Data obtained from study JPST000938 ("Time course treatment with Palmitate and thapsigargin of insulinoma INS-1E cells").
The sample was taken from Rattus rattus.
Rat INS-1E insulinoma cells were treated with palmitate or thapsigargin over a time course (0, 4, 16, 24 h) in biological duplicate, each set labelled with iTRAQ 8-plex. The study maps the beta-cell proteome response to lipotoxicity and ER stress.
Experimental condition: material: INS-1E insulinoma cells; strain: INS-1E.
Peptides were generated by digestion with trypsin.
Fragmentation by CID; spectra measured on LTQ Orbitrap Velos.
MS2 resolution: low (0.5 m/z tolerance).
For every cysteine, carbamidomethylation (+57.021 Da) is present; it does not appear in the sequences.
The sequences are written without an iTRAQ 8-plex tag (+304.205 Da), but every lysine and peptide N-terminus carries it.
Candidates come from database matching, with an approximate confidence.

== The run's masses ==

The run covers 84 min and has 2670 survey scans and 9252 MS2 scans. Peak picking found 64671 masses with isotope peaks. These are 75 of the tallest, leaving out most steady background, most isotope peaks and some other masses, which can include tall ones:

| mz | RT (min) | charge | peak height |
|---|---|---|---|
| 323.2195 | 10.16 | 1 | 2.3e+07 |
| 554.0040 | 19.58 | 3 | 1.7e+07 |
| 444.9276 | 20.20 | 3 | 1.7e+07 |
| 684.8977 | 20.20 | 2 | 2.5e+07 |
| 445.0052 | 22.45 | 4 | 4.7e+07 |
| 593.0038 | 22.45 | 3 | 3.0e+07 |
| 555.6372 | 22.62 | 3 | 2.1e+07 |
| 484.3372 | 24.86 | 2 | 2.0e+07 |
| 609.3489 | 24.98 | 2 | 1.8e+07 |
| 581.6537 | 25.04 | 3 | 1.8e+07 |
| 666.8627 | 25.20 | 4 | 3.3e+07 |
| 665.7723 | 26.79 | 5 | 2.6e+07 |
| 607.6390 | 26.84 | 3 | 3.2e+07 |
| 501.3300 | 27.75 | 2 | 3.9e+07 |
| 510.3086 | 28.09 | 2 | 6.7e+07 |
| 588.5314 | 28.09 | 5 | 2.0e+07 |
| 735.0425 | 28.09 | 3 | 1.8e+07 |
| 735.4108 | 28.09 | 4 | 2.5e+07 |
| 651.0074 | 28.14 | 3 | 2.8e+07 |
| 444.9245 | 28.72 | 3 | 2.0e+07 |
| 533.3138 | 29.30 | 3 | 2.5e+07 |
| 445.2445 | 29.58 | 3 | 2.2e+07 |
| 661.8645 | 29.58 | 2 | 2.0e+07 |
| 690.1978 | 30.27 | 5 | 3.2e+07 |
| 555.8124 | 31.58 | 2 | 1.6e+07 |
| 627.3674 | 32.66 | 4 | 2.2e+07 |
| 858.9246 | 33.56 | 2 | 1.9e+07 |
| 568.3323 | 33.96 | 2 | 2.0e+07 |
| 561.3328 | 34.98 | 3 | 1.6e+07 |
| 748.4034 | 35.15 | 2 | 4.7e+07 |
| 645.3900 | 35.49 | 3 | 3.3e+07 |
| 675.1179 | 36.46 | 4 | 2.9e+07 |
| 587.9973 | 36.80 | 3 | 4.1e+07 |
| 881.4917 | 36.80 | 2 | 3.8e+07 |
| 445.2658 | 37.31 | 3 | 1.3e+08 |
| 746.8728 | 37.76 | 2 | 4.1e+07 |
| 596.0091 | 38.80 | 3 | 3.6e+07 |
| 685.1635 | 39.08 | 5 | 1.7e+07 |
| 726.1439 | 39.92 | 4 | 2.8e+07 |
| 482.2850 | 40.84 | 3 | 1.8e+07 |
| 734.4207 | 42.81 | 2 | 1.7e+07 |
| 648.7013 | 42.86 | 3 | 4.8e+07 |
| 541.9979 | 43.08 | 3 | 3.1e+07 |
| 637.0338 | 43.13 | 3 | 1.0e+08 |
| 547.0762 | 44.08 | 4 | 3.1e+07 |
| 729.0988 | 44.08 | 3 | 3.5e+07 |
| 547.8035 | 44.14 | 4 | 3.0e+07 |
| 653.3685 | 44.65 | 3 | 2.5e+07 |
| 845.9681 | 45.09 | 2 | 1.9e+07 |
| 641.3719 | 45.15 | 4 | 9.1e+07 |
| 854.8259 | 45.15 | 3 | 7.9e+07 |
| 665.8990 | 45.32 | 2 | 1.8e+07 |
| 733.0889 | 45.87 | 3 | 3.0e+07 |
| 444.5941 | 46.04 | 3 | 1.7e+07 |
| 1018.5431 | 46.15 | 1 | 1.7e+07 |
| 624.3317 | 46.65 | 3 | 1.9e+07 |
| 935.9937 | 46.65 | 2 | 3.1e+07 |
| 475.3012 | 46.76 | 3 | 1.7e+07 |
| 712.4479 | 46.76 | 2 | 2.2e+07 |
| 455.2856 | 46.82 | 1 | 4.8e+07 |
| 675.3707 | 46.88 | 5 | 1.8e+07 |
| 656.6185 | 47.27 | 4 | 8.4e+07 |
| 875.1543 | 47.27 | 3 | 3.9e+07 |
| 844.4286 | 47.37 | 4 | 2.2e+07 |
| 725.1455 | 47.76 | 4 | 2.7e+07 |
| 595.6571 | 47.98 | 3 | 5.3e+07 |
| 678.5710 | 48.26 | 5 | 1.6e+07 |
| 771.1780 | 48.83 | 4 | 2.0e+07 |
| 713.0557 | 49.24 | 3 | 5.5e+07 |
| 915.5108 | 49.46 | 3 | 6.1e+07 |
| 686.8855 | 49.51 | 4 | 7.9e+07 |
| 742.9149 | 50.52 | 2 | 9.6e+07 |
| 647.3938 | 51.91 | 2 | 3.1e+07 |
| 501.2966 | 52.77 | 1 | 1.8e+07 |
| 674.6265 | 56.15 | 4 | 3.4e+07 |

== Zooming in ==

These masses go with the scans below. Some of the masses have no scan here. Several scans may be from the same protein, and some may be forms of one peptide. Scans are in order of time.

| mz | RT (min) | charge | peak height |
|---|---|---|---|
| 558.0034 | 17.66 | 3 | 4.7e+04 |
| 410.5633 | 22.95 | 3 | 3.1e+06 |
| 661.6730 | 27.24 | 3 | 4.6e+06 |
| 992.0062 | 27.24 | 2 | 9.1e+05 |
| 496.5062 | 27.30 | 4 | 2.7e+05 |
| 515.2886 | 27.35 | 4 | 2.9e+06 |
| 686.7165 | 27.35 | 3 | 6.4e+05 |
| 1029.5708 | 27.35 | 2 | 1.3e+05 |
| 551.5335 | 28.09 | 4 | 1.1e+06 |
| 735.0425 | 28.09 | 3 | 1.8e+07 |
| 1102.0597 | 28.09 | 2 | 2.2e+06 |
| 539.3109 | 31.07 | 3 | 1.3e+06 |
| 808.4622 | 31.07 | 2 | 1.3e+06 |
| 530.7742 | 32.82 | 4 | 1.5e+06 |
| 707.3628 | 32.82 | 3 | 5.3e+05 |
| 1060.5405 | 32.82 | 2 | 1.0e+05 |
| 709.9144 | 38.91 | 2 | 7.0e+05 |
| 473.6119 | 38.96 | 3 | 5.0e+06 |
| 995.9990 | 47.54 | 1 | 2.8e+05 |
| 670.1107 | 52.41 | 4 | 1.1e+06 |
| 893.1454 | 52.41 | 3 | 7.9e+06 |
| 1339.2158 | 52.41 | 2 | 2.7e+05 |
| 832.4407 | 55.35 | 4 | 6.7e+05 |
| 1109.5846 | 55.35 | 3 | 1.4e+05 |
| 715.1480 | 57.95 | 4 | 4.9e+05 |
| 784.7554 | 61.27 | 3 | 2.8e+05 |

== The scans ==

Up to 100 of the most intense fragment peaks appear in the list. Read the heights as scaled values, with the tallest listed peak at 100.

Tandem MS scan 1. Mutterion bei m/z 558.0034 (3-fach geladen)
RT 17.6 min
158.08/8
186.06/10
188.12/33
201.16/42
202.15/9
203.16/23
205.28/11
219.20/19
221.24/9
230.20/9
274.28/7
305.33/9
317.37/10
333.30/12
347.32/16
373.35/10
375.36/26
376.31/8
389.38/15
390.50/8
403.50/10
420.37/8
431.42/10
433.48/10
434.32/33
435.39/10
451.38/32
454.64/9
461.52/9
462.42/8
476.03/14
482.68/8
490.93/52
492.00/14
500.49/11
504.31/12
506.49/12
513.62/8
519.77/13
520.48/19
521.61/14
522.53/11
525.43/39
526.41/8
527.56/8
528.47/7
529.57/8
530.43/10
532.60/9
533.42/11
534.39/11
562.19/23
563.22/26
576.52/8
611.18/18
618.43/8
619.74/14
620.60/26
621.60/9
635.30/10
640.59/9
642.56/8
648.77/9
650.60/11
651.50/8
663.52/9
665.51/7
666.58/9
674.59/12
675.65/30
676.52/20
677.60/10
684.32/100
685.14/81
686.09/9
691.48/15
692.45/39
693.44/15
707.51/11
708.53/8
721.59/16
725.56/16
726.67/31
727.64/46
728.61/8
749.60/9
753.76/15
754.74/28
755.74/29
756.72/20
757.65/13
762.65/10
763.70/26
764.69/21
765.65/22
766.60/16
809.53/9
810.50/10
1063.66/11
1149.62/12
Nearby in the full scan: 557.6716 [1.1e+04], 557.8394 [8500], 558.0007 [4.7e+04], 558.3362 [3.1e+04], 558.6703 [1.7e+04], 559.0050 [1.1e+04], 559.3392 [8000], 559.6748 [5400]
Interpreted peaks: none made
Proposed peptide: no reliable match

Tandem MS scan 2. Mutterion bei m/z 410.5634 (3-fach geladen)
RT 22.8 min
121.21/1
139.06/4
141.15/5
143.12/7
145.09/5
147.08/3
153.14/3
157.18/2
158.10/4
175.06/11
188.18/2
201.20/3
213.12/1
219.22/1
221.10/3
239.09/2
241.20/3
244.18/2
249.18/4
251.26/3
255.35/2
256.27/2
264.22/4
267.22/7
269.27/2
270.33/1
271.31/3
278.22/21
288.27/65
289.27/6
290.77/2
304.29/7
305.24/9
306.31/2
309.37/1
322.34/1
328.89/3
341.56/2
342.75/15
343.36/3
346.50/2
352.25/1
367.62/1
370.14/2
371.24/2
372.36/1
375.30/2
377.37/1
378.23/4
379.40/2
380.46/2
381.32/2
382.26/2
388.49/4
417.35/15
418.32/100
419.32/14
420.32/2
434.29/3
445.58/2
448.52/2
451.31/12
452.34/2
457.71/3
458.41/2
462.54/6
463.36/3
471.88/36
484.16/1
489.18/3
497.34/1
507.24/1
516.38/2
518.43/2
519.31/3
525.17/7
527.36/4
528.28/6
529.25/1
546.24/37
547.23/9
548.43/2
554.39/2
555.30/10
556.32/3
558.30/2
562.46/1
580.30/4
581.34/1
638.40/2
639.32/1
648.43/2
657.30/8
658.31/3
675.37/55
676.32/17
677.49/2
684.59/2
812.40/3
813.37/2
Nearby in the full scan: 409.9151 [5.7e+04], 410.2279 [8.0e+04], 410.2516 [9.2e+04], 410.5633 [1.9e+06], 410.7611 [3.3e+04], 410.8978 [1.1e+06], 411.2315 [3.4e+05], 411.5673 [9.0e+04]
Interpreted peaks: y1 +R 175.06, y2 +L 288.27, y3 +E 417.35, y4 +E 546.24, y5 +E 675.37, y6 +H 812.40, b1 +L 418.32, b2 +H 555.30, b2(2+) 278.22, b3(2+) +E 342.75, b5(2+) +EE 471.88, a2 527.36, b1 M+1 419.32, y4 M+1 547.23, b2 M+1 556.32, y5 M+1 676.32
Proposed peptide: LHEEELR
Confidence: about even
Could also be: IHEEEIR (less likely)

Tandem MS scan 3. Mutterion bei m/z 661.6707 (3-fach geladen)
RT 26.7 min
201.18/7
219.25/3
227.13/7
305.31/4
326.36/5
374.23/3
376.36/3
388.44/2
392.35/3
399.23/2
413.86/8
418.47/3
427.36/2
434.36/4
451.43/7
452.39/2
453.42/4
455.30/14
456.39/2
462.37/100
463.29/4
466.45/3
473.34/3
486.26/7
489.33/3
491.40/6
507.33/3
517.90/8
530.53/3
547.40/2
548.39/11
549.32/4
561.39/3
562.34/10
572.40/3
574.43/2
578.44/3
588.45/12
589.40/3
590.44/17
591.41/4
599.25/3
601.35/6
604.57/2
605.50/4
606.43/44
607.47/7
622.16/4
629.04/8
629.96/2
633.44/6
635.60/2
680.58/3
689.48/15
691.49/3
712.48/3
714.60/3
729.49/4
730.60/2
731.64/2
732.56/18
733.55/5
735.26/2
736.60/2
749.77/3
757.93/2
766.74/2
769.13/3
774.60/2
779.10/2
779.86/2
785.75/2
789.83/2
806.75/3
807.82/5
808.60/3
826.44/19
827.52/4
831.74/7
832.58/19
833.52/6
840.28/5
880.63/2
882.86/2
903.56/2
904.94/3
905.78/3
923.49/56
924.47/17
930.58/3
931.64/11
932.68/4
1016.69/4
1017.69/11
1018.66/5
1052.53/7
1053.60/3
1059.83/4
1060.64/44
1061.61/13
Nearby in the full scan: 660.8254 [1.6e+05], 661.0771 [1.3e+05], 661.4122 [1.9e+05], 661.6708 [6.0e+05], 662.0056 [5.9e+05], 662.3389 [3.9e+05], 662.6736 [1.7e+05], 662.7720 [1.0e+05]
Interpreted peaks: y3 +HSR 399.23, y4 +S 486.26, y5 +D 601.35, y7 +PQ 826.44, y8 +P 923.49, y8(2+) 462.37, y9 +E 1052.53, y12(2+) +PEV 689.48, b2 +TT 507.33, b3 +V 606.43, b5 +PE 832.58, b6 +V 931.64, b7 +E 1060.64, b2-H2O 489.33, b3-H2O 588.45, a3 578.44, b3-H2O M+1 589.40, b3 M+1 607.47, y7 M+1 827.52, b5 M+1 833.52, y8 M+1 924.47, b6 M+1 932.68, y9 M+1 1053.60, b7 M+1 1061.61
Proposed peptide: TTVPEVEPPQDSHSR
Confidence: almost certain
Could also be: none

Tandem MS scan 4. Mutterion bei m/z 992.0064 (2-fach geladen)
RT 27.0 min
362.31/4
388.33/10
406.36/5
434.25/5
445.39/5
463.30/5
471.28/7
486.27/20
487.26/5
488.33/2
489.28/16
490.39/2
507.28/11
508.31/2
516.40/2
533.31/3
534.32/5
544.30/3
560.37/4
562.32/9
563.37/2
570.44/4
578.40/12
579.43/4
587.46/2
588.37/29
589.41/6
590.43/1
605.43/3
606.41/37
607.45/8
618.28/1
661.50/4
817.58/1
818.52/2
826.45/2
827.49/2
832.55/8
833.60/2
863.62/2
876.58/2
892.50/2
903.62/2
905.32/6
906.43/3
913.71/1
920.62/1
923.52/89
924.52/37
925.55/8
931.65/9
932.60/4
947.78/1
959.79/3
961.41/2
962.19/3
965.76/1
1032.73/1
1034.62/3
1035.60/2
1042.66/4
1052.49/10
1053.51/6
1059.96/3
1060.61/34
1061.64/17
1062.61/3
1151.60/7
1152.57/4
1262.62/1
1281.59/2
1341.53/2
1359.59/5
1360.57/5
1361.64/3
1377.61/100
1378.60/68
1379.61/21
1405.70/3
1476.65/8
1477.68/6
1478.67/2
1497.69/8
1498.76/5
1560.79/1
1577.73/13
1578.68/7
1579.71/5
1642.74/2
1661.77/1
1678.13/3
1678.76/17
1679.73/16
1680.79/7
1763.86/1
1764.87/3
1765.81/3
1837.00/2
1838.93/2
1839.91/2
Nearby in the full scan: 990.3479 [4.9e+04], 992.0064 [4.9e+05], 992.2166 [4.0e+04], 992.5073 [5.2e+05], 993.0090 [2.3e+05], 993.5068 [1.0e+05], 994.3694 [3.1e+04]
Same neutral mass as scan 3, in a different charge state and at about the same time. Shared peaks include scan 3's b3, b5, b6, b7, y4, y7, y8 and y9.
Interpreted peaks: y4 486.27, y7 +PQD 826.45, y8 +P 923.52, y9 +E 1052.49, y10 +V 1151.60, y12 +PE 1377.61, y13 +V 1476.65, y14 +T 1577.73, b1 +T 406.36, b2 +T 507.28, b3 +V 606.41, b5 +PE 832.55, b6 +V 931.65, b7 +E 1060.61, b11 1497.69, y9-H2O 1034.62, y12-H2O 1359.59, y12-NH3 1360.57, b2-H2O 489.28, b3-H2O 588.37, b7-H2O 1042.66, a3 578.40, a6 903.62, y4 M+1 487.26, b2-H2O M+1 490.39, b2 M+1 508.31, b3-H2O M+1 589.41, b3 M+1 607.45, b5 M+1 833.60, y8 M+1 924.52, b6 M+1 932.60, y9 M+1 1053.51, b7 M+1 1061.64, y10 M+1 1152.57, y12-NH3 M+1 1361.64, y12 M+1 1378.60, y13 M+1 1477.68, b11 M+1 1498.76, y14 M+1 1578.68
Proposed peptide: TTVPEVEPPQDSHSR
Confidence: almost certain
Could also be: none

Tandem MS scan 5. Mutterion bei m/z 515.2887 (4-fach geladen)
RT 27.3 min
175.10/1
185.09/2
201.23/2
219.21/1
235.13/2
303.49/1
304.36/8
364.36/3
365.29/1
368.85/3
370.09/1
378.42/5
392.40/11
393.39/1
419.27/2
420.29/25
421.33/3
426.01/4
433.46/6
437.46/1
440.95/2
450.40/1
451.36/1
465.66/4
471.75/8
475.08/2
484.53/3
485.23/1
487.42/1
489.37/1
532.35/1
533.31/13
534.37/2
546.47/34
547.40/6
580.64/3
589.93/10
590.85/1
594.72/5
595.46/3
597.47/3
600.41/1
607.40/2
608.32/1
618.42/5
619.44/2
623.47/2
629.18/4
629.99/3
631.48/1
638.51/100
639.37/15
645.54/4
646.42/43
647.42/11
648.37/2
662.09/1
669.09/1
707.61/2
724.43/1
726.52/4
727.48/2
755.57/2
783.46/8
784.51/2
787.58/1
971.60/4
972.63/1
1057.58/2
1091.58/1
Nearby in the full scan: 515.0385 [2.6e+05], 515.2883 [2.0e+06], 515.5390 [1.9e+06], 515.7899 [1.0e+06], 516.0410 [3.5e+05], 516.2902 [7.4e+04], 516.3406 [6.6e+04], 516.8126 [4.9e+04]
Interpreted peaks: y2 +KR 607.40, y2(2+) 304.36, y3(2+) +E 368.85, y4(2+) +E 433.46, y6(2+) +PE 546.47, y7(2+) +S 589.93, y8(2+) +P 638.51, y8(3+) 426.01, y9(3+) +H 471.75, b1 +D 420.29, b2 +L 533.31, b3 +L 646.42, b4 +H 783.46, b4(2+) 392.40, b6(2+) +PS 484.53, b8(2+) +PE 597.47, b10(2+) +EE 726.52, a3 618.42, b1 M+1 421.33, b2 M+1 534.37, y2 M+1 608.32, b3 M+1 647.42, b4 M+1 784.51
Proposed peptide: DLLHPSPEEEKR
Confidence: almost certain
Could also be: none

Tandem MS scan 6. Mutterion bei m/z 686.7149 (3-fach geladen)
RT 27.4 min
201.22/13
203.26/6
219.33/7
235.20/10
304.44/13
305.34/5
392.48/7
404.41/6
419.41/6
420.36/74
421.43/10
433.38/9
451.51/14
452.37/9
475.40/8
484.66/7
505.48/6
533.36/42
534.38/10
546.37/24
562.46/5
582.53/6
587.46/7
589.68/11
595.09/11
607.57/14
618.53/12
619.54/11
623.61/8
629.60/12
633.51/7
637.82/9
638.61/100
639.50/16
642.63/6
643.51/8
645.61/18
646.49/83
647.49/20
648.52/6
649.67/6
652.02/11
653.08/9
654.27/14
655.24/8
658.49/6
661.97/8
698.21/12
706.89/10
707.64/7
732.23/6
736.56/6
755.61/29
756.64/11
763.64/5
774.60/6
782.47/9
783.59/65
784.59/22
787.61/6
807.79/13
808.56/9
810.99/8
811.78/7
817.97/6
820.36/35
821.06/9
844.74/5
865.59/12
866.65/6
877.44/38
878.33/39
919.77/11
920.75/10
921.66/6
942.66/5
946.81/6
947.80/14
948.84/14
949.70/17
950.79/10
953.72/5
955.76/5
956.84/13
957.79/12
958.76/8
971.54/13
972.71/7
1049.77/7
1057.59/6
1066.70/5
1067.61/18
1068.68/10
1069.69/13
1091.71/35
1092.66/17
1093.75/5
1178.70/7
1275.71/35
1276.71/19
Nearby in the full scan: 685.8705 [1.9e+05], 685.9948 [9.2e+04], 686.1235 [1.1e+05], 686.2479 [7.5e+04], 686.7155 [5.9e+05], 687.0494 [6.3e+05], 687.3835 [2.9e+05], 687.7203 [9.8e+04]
Same neutral mass as scan 5, at another charge and at about the same time. Shared peaks include that scan's b1, b3, b4, y2, y2(2+), y4(2+), y6(2+) and y8(2+).
Interpreted peaks: y2 +KR 607.57, y2(2+) 304.44, y3 +E 736.56, y4 +E 865.59, y4(2+) 433.38, y6 +PE 1091.71, y6(2+) 546.37, y7 +S 1178.70, y8 +P 1275.71, y8(2+) 638.61, y9(2+) +H 706.89, y10(2+) +L 763.64, y11(2+) +L 820.36, b1 +D 420.36, b3 +LL 646.49, b4 +H 783.59, b9(2+) 661.97, b11(2+) +EK 942.66, b6-H2O(2+) 475.40, a2 505.48, a3 618.53, a4 755.61, b1 M+1 421.43, b3 M+1 647.49, b4 M+1 784.59, y4 M+1 866.65, y6 M+1 1092.66, y8 M+1 1276.71
Proposed peptide: DLLHPSPEEEKR
Confidence: almost certain
Could also be: none

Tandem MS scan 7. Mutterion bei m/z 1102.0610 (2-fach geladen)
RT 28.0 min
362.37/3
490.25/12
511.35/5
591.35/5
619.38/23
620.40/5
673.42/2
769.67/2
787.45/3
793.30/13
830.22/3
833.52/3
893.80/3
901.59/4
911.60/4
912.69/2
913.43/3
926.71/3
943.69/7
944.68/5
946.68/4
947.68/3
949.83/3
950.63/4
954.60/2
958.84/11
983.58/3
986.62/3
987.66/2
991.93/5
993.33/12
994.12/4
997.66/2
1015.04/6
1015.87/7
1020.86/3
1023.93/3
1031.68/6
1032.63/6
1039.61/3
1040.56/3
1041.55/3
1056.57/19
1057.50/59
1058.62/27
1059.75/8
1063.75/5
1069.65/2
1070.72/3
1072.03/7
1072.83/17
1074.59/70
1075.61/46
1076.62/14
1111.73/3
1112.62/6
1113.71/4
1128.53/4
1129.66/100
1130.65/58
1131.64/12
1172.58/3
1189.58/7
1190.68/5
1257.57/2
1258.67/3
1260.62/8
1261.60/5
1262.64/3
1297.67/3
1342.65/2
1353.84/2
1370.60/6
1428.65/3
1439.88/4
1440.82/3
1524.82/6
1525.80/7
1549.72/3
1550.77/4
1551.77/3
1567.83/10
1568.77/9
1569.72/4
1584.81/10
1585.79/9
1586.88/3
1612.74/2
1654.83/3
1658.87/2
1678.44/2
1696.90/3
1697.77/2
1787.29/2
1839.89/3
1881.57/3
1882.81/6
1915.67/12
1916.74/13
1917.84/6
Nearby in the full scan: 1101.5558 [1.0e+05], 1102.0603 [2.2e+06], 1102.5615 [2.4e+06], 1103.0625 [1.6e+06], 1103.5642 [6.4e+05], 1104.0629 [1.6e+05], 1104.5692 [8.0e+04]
Interpreted peaks: y5 673.42, y6 +C 833.52, y8 +QL 1074.59, y9 +D 1189.58, y10 +A 1260.62, y13 +PAR 1584.81, y13(2+) 793.30, b1 +G 362.37, b2 +Q 490.25, b3 +E 619.38, b5 +PA 787.45, b6 +R 943.69, b8 +AD 1129.66, b9 +Q 1257.57, b12 +LCQ 1658.87, y8-H2O 1056.57, y8-NH3 1057.50, y9-NH3 1172.58, y13-NH3 1567.83, y14-NH3 1696.90, b7-NH3 997.66, b8-NH3 1112.62, a3 591.35, a7 986.62, b3 M+1 620.40, b6 M+1 944.68, y8-NH3 M+1 1058.62, y8 M+1 1075.61, b8-NH3 M+1 1113.71, b8 M+1 1130.65, y9 M+1 1190.68, y10 M+1 1261.60, y13-NH3 M+1 1568.77, y13 M+1 1585.79, y14-NH3 M+1 1697.77
Proposed peptide: GQEPARADQLCQQELR
Confidence: almost certain
Could also be: none

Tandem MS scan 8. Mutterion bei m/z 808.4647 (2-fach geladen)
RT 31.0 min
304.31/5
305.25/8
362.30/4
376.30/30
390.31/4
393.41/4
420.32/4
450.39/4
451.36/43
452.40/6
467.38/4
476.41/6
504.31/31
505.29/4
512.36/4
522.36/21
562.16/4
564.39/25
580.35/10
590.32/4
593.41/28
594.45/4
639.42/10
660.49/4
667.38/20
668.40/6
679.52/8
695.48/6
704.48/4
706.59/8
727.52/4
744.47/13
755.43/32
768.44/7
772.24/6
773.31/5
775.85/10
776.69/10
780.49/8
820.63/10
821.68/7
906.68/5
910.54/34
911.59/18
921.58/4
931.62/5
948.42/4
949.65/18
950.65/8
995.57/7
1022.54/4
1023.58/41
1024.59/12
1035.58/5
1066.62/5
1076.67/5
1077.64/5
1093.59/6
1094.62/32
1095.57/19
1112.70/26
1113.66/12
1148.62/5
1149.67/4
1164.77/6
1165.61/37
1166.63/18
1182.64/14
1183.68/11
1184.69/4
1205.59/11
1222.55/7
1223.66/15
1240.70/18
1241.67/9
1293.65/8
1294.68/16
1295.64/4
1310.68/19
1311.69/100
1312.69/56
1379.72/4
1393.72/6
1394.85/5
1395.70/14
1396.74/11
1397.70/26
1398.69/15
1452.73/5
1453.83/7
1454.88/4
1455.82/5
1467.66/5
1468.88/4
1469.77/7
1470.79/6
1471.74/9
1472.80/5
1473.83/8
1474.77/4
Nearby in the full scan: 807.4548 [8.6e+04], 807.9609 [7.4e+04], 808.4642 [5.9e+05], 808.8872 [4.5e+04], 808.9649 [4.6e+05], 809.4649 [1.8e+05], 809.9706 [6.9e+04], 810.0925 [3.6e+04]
Interpreted peaks: y1 +K 451.36, y2 +A 522.36, y3 +A 593.41, y4 +I 706.59, y5 +N 820.63, y6 +E 949.65, y7 +Y 1112.70, y8 +Q 1240.70, b1 +A 376.30, b2 +Q 504.31, b3 +Y 667.38, b5 +EN 910.54, b6 +I 1023.58, b7 +A 1094.62, b8 +A 1165.61, y6-H2O 931.62, y8-NH3 1223.66, b7-H2O 1076.67, b7-NH3 1077.64, b8-NH3 1148.62, a2 476.41, a3 639.42, a4 768.44, a6 995.57, a7 1066.62, y1 M+1 452.40, y3 M+1 594.45, b3 M+1 668.40, b5 M+1 911.59, y6 M+1 950.65, b6 M+1 1024.59, b7 M+1 1095.57, y7 M+1 1113.66, b8-NH3 M+1 1149.67, b8 M+1 1166.63, y8 M+1 1241.67
Proposed peptide: AQYENIAAK
Confidence: almost certain
Could also be: none

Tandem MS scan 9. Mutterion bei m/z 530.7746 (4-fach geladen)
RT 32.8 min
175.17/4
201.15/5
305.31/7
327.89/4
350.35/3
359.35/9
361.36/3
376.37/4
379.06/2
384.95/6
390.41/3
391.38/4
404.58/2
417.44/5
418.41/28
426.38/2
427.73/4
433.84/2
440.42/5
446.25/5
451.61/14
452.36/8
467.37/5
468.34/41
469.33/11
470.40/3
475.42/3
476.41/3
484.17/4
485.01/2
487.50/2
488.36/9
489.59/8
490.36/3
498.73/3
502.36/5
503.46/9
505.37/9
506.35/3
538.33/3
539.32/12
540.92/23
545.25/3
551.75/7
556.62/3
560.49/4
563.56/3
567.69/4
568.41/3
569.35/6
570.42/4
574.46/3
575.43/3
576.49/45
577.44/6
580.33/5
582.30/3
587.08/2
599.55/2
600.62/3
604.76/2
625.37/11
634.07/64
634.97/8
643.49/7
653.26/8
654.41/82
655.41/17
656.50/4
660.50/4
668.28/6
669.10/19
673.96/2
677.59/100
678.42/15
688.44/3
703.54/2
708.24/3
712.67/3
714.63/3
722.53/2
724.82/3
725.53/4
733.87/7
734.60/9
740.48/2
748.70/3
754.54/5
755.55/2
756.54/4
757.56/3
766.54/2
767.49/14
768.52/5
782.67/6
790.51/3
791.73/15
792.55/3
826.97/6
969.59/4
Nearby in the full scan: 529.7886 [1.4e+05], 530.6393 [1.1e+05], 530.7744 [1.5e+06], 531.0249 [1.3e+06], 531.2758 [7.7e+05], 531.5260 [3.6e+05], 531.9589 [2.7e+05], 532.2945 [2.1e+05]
Interpreted peaks: y1 +R 175.17, y3 +AL 359.35, y4 +E 488.36, y5 +H 625.37, y8(2+) +NRN 505.37, y9(2+) +A 540.92, y10(2+) +A 576.49, y11(2+) +D 634.07, y12(2+) +S 677.59, y14(2+) +DL 791.73, y15(2+) +A 826.97, b1 +Y 468.34, b2 +A 539.32, b3 +D 654.41, b4 +L 767.49, b6 +SD 969.59, b1 M+1 469.33, b3 M+1 655.41, b4 M+1 768.52
Proposed peptide: YADLSDAANRNHEALR
Confidence: almost certain
Could also be: none

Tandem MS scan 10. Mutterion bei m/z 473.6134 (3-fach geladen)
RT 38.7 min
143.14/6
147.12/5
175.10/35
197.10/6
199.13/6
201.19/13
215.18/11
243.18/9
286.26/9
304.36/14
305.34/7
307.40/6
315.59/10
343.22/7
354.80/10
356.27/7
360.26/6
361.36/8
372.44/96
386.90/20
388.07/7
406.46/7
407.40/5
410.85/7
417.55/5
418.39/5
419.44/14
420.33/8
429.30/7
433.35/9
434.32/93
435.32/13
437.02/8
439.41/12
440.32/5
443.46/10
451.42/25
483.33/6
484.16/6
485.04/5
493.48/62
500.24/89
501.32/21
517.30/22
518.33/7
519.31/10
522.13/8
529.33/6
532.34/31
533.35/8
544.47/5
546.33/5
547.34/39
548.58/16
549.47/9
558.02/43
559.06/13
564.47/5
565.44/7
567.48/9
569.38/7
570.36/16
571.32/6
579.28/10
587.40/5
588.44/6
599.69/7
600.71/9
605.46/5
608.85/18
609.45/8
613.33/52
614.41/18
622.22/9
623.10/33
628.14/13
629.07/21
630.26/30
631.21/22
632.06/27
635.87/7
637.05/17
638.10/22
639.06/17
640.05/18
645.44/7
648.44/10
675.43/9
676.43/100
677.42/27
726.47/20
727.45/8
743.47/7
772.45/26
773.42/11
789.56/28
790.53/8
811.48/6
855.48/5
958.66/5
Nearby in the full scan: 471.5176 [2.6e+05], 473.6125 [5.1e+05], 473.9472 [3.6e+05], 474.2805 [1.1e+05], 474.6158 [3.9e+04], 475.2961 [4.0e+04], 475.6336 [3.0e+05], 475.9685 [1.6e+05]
Interpreted peaks: y1 +R 175.10, y4 +GRE 517.30, y6 +LL 743.47, y6(2+) 372.44, y8(2+) +LE 493.48, b1 +E 434.32, b2 +L 547.34, b3 +E 676.43, b4 +L 789.56, b8(2+) 623.10, y6-NH3 726.47, b2-H2O 529.33, a2 519.31, a3 648.44, b1 M+1 435.32, y4 M+1 518.33, b3 M+1 677.42, y6-NH3 M+1 727.45, b4 M+1 790.53
Proposed peptide: ELELLGRER
Confidence: almost certain
Could also be: none

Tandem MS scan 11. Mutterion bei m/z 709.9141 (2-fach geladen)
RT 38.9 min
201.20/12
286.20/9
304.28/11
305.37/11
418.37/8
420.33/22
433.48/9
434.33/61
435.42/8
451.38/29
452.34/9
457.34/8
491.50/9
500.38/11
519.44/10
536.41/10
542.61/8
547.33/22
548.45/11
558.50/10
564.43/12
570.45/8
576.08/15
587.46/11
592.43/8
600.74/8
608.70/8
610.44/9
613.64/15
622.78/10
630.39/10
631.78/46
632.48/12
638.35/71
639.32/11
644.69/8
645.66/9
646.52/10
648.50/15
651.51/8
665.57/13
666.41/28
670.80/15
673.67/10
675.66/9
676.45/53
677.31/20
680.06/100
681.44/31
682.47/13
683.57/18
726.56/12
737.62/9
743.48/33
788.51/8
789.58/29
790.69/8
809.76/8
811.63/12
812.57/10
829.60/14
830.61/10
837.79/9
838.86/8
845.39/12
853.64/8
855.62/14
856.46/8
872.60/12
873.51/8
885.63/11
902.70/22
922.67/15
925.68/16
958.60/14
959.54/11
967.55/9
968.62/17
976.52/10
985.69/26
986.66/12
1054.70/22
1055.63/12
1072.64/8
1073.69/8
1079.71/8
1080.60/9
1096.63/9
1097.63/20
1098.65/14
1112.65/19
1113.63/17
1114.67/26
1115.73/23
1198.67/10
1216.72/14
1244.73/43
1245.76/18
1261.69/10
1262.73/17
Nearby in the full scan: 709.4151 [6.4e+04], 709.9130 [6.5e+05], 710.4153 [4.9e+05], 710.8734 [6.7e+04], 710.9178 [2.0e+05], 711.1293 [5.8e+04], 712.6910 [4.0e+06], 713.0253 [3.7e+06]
The same neutral mass as scan 10, at another charge and at about the same time. Shared peaks include that scan's b1, b2, b3, b4 and y6.
Interpreted peaks: y2 +ER 304.28, y5 +LGR 630.39, y6 +L 743.48, y7 +E 872.60, y8 +L 985.69, b1 +E 434.33, b2 +L 547.33, b3 +E 676.45, b4 +L 789.58, b5 +L 902.70, b8 +GRE 1244.73, y2-H2O 286.20, y8-NH3 968.62, a2 519.44, a3 648.50, b1 M+1 435.42, b2 M+1 548.45, b3 M+1 677.31, b4 M+1 790.69, y7 M+1 873.51, y8 M+1 986.66, b8 M+1 1245.76
Proposed peptide: ELELLGRER
Confidence: almost certain
Could also be: none

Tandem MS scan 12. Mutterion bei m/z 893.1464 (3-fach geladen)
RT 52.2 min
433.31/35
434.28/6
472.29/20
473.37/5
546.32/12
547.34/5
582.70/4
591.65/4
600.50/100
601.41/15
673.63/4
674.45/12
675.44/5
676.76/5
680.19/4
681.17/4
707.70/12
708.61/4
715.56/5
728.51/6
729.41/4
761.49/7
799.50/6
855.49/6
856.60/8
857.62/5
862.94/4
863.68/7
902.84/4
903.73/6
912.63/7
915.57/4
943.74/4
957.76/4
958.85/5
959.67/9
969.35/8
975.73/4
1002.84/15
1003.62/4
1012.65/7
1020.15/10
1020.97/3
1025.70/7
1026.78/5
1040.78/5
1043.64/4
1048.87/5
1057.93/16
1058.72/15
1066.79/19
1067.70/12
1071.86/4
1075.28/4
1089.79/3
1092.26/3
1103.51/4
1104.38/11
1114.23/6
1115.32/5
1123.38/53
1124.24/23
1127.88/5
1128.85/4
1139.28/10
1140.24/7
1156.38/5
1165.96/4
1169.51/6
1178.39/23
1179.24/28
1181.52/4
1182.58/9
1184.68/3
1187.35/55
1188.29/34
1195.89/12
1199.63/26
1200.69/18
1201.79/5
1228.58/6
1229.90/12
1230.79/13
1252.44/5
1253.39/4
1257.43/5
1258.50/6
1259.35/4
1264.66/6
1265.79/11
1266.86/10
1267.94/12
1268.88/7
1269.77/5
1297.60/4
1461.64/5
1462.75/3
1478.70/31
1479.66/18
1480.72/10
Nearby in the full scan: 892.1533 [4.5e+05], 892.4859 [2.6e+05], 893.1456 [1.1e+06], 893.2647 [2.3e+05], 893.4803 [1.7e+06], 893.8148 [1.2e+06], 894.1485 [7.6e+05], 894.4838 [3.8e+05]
Interpreted peaks: y4 472.29, y11 1199.63, y11(2+) 600.50, y13(2+) +VD 707.70, y18(2+) 1002.84, y19(2+) +Q 1066.79, y20(2+) +I 1123.38, b1 +Q 433.31, b2 +I 546.32, b3 +Q 674.45, b4 +S 761.49, b8 1264.66, b10 +VD 1478.70, b17(2+) 1103.51, b18(2+) +A 1139.28, b19(2+) +L 1195.89, y8-H2O 855.49, b1 M+1 434.28, y4 M+1 473.37, b2 M+1 547.34, b3 M+1 675.44, y11 M+1 1200.69, b10 M+1 1479.66
Proposed peptide: QIQSLTCEVDGLRGTNEALLR
Confidence: almost certain
Could also be: none

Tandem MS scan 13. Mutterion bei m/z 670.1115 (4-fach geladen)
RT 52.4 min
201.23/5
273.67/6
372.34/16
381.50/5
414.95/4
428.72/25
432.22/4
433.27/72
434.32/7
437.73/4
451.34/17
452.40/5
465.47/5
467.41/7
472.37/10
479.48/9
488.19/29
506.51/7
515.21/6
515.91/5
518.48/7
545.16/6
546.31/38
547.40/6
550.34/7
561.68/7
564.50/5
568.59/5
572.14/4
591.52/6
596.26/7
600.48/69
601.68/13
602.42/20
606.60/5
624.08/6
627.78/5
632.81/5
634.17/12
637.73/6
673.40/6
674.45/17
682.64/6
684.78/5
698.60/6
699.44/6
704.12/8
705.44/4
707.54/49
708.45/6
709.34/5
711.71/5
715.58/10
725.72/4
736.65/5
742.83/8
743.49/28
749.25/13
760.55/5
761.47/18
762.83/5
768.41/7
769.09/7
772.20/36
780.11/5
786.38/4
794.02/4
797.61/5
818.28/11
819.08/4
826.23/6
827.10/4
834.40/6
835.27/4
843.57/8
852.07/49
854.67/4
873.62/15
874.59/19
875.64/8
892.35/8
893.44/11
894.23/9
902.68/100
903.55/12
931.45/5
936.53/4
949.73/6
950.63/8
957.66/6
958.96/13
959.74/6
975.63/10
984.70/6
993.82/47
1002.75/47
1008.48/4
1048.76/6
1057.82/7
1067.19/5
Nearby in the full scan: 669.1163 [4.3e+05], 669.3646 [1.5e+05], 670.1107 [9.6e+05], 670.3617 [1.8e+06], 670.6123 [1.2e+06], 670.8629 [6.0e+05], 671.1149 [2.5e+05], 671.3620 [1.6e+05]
The same neutral mass as scan 12, in a different charge state and at about the same time. Shared peaks include that scan's b1, b2, b3, b4, y4, y11(2+), y13(2+) and y18(2+).
Interpreted peaks: y4 472.37, y6 +NE 715.58, y8 +GT 873.62, y11(2+) +GLR 600.48, y13(2+) +VD 707.54, y14(2+) +E 772.20, y15(2+) +C 852.07, y16(2+) +T 902.68, y17(2+) +L 958.96, y18(2+) +S 1002.75, y20(3+) +IQ 749.25, b1 +Q 433.27, b2 +I 546.31, b3 +Q 674.45, b4 +S 761.47, b5 +L 874.59, b6 +T 975.63, y16-H2O(2+) 893.44, b4-H2O 743.49, b1 M+1 434.32, b2 M+1 547.40, b5 M+1 875.64
Proposed peptide: QIQSLTCEVDGLRGTNEALLR
Confidence: almost certain
Could also be: none

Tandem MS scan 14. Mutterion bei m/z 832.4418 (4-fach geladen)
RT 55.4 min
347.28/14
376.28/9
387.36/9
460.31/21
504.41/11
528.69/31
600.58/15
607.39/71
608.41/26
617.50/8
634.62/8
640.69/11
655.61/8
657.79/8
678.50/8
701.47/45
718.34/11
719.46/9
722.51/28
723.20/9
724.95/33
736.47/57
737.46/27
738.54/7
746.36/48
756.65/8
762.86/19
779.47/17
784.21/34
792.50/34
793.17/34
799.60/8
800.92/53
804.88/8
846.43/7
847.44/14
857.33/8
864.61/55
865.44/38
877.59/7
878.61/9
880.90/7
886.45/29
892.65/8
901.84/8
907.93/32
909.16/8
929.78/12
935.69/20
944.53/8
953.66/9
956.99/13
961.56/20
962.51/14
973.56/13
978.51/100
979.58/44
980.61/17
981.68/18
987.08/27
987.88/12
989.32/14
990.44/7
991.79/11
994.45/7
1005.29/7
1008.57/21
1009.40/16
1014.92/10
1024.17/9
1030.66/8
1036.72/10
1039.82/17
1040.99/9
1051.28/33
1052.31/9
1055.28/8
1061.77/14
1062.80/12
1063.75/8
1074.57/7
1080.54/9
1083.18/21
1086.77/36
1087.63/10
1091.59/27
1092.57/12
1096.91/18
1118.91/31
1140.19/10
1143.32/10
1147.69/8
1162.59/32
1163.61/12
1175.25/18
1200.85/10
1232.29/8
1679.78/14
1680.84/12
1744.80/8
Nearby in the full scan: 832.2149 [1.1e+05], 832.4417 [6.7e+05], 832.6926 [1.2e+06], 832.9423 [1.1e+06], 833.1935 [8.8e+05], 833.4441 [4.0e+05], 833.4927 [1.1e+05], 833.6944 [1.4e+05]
Interpreted peaks: y3 +ATR 347.28, y4 +L 460.31, y5 +F 607.39, y6 +E 736.47, y8 +NQ 978.51, y9 +L 1091.59, y10 +A 1162.59, b1 +A 376.28, b3 +GA 504.41, b4 +L 617.50, b5(2+) +R 387.36, b6 +L 886.45, b9(2+) +PSE 600.58, b10(2+) +R 678.50, b12(2+) +LD 792.50, b17(2+) 1083.18, b18(2+) +A 1118.91, b19(2+) +L 1175.25, b19(3+) 784.21, b20(2+) +N 1232.29, b24(3+) 994.45, y7-H2O 846.43, y7-NH3 847.44, b18(3+) or y13-H2O(2+) 746.36, y7 or b21(3+) 864.61, y5 M+1 608.41, y6 M+1 737.46, y8 M+1 979.58, y9 M+1 1092.57, y10 M+1 1163.61
Proposed peptide: AGALRLPSERLDFSM[+15.9949]AEALNQEFLATR
Confidence: almost certain
Could also be: none

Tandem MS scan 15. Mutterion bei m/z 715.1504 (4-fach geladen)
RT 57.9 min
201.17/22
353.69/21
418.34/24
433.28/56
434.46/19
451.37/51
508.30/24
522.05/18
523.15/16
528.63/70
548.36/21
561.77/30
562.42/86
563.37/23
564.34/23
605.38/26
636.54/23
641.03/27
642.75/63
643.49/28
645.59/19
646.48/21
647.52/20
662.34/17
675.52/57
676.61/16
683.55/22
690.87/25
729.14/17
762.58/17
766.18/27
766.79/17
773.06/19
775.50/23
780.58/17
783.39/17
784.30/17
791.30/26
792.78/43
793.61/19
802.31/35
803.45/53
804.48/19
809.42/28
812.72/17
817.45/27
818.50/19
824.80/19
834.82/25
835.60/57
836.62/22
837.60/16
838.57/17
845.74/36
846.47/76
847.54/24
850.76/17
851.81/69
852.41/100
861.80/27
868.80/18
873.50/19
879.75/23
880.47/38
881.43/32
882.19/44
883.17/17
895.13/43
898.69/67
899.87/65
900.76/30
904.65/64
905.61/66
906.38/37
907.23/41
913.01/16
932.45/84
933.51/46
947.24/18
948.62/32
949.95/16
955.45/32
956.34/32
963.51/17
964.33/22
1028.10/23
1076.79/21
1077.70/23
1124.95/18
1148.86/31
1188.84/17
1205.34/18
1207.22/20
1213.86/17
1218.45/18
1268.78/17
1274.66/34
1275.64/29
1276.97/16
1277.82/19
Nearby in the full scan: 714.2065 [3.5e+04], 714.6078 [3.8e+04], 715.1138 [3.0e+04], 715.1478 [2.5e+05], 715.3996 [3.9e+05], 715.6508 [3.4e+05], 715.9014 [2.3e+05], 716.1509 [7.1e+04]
Interpreted peaks: y4 835.60, y5 +I 948.62, y8(2+) +ANF 641.03, y10(2+) +RF 792.78, y12(2+) +ND 907.23, y13(2+) +L 963.51, y13(3+) 642.75, y14(2+) +E 1028.10, y16(2+) +LQ 1148.86, y17(3+) +E 809.42, b1 +Q 433.28, b2 +E 562.42, b3 +L 675.52, b4 +Q 803.45, b5 +E 932.45, b8 +LND 1274.66, b12(2+) 882.19, b13(2+) +F 955.45, b15(2+) +IE 1076.79, y6-H2O 1077.70, y12(3+) or y7(2+) 605.38, b1 M+1 434.46, b2 M+1 563.37, b3 M+1 676.61, b4 M+1 804.48, y4 M+1 836.62, b5 M+1 933.51, b8 M+1 1275.64
Proposed peptide: QELQELNDRFANFIEKVR
Confidence: almost certain
Could also be: none

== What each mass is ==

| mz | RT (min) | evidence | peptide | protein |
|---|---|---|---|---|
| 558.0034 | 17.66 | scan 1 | unassigned | - |
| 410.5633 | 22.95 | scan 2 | LHEEELR (I or L uncertain) | Prph (or a close relative) |
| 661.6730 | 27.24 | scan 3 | TTVPEVEPPQDSHSR | Prph |
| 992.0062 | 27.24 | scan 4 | TTVPEVEPPQDSHSR | Prph |
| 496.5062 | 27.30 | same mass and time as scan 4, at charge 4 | TTVPEVEPPQDSHSR | Prph |
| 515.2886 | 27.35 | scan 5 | DLLHPSPEEEKR | Rps27 |
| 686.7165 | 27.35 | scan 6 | DLLHPSPEEEKR | Rps27 |
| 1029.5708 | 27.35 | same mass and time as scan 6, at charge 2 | DLLHPSPEEEKR | Rps27 |
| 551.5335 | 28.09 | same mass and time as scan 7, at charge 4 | GQEPARADQLCQQELR | Prph |
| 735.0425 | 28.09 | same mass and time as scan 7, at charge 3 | GQEPARADQLCQQELR | Prph |
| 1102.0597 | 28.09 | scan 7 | GQEPARADQLCQQELR | Prph |
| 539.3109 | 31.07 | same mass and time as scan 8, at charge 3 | AQYENIAAK | Prph |
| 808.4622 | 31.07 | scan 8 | AQYENIAAK | Prph |
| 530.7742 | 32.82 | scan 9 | YADLSDAANRNHEALR | Prph |
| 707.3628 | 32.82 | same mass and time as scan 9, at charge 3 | YADLSDAANRNHEALR | Prph |
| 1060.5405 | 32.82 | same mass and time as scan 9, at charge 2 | YADLSDAANRNHEALR | Prph |
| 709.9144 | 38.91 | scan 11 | ELELLGRER | Prph |
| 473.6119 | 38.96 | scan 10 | ELELLGRER | Prph |
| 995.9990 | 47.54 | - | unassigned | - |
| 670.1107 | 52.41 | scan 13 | QIQSLTCEVDGLRGTNEALLR | Prph |
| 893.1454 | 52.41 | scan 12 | QIQSLTCEVDGLRGTNEALLR | Prph |
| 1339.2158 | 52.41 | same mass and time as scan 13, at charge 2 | QIQSLTCEVDGLRGTNEALLR | Prph |
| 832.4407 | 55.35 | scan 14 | AGALRLPSERLDFSM[+15.9949]AEALNQEFLATR | Prph |
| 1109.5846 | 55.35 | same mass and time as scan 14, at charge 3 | AGALRLPSERLDFSM[+15.9949]AEALNQEFLATR | Prph |
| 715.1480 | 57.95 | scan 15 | QELQELNDRFANFIEKVR | Prph |
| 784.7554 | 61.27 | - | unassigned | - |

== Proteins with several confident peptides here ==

- Scans 2, 3, 4, 7, 8, 9, 10, 11, 12, 13, 14 and 15: 9 peptides of Peripherin (Prph, P21807, Rattus norvegicus). These scans cover residues 65-91, 96-113, 131-146, 151-159, 228-234, 267-275, 288-303, 315-335 and 418-432 of its 468 residues. 1 of the peptides could also come from a close relative.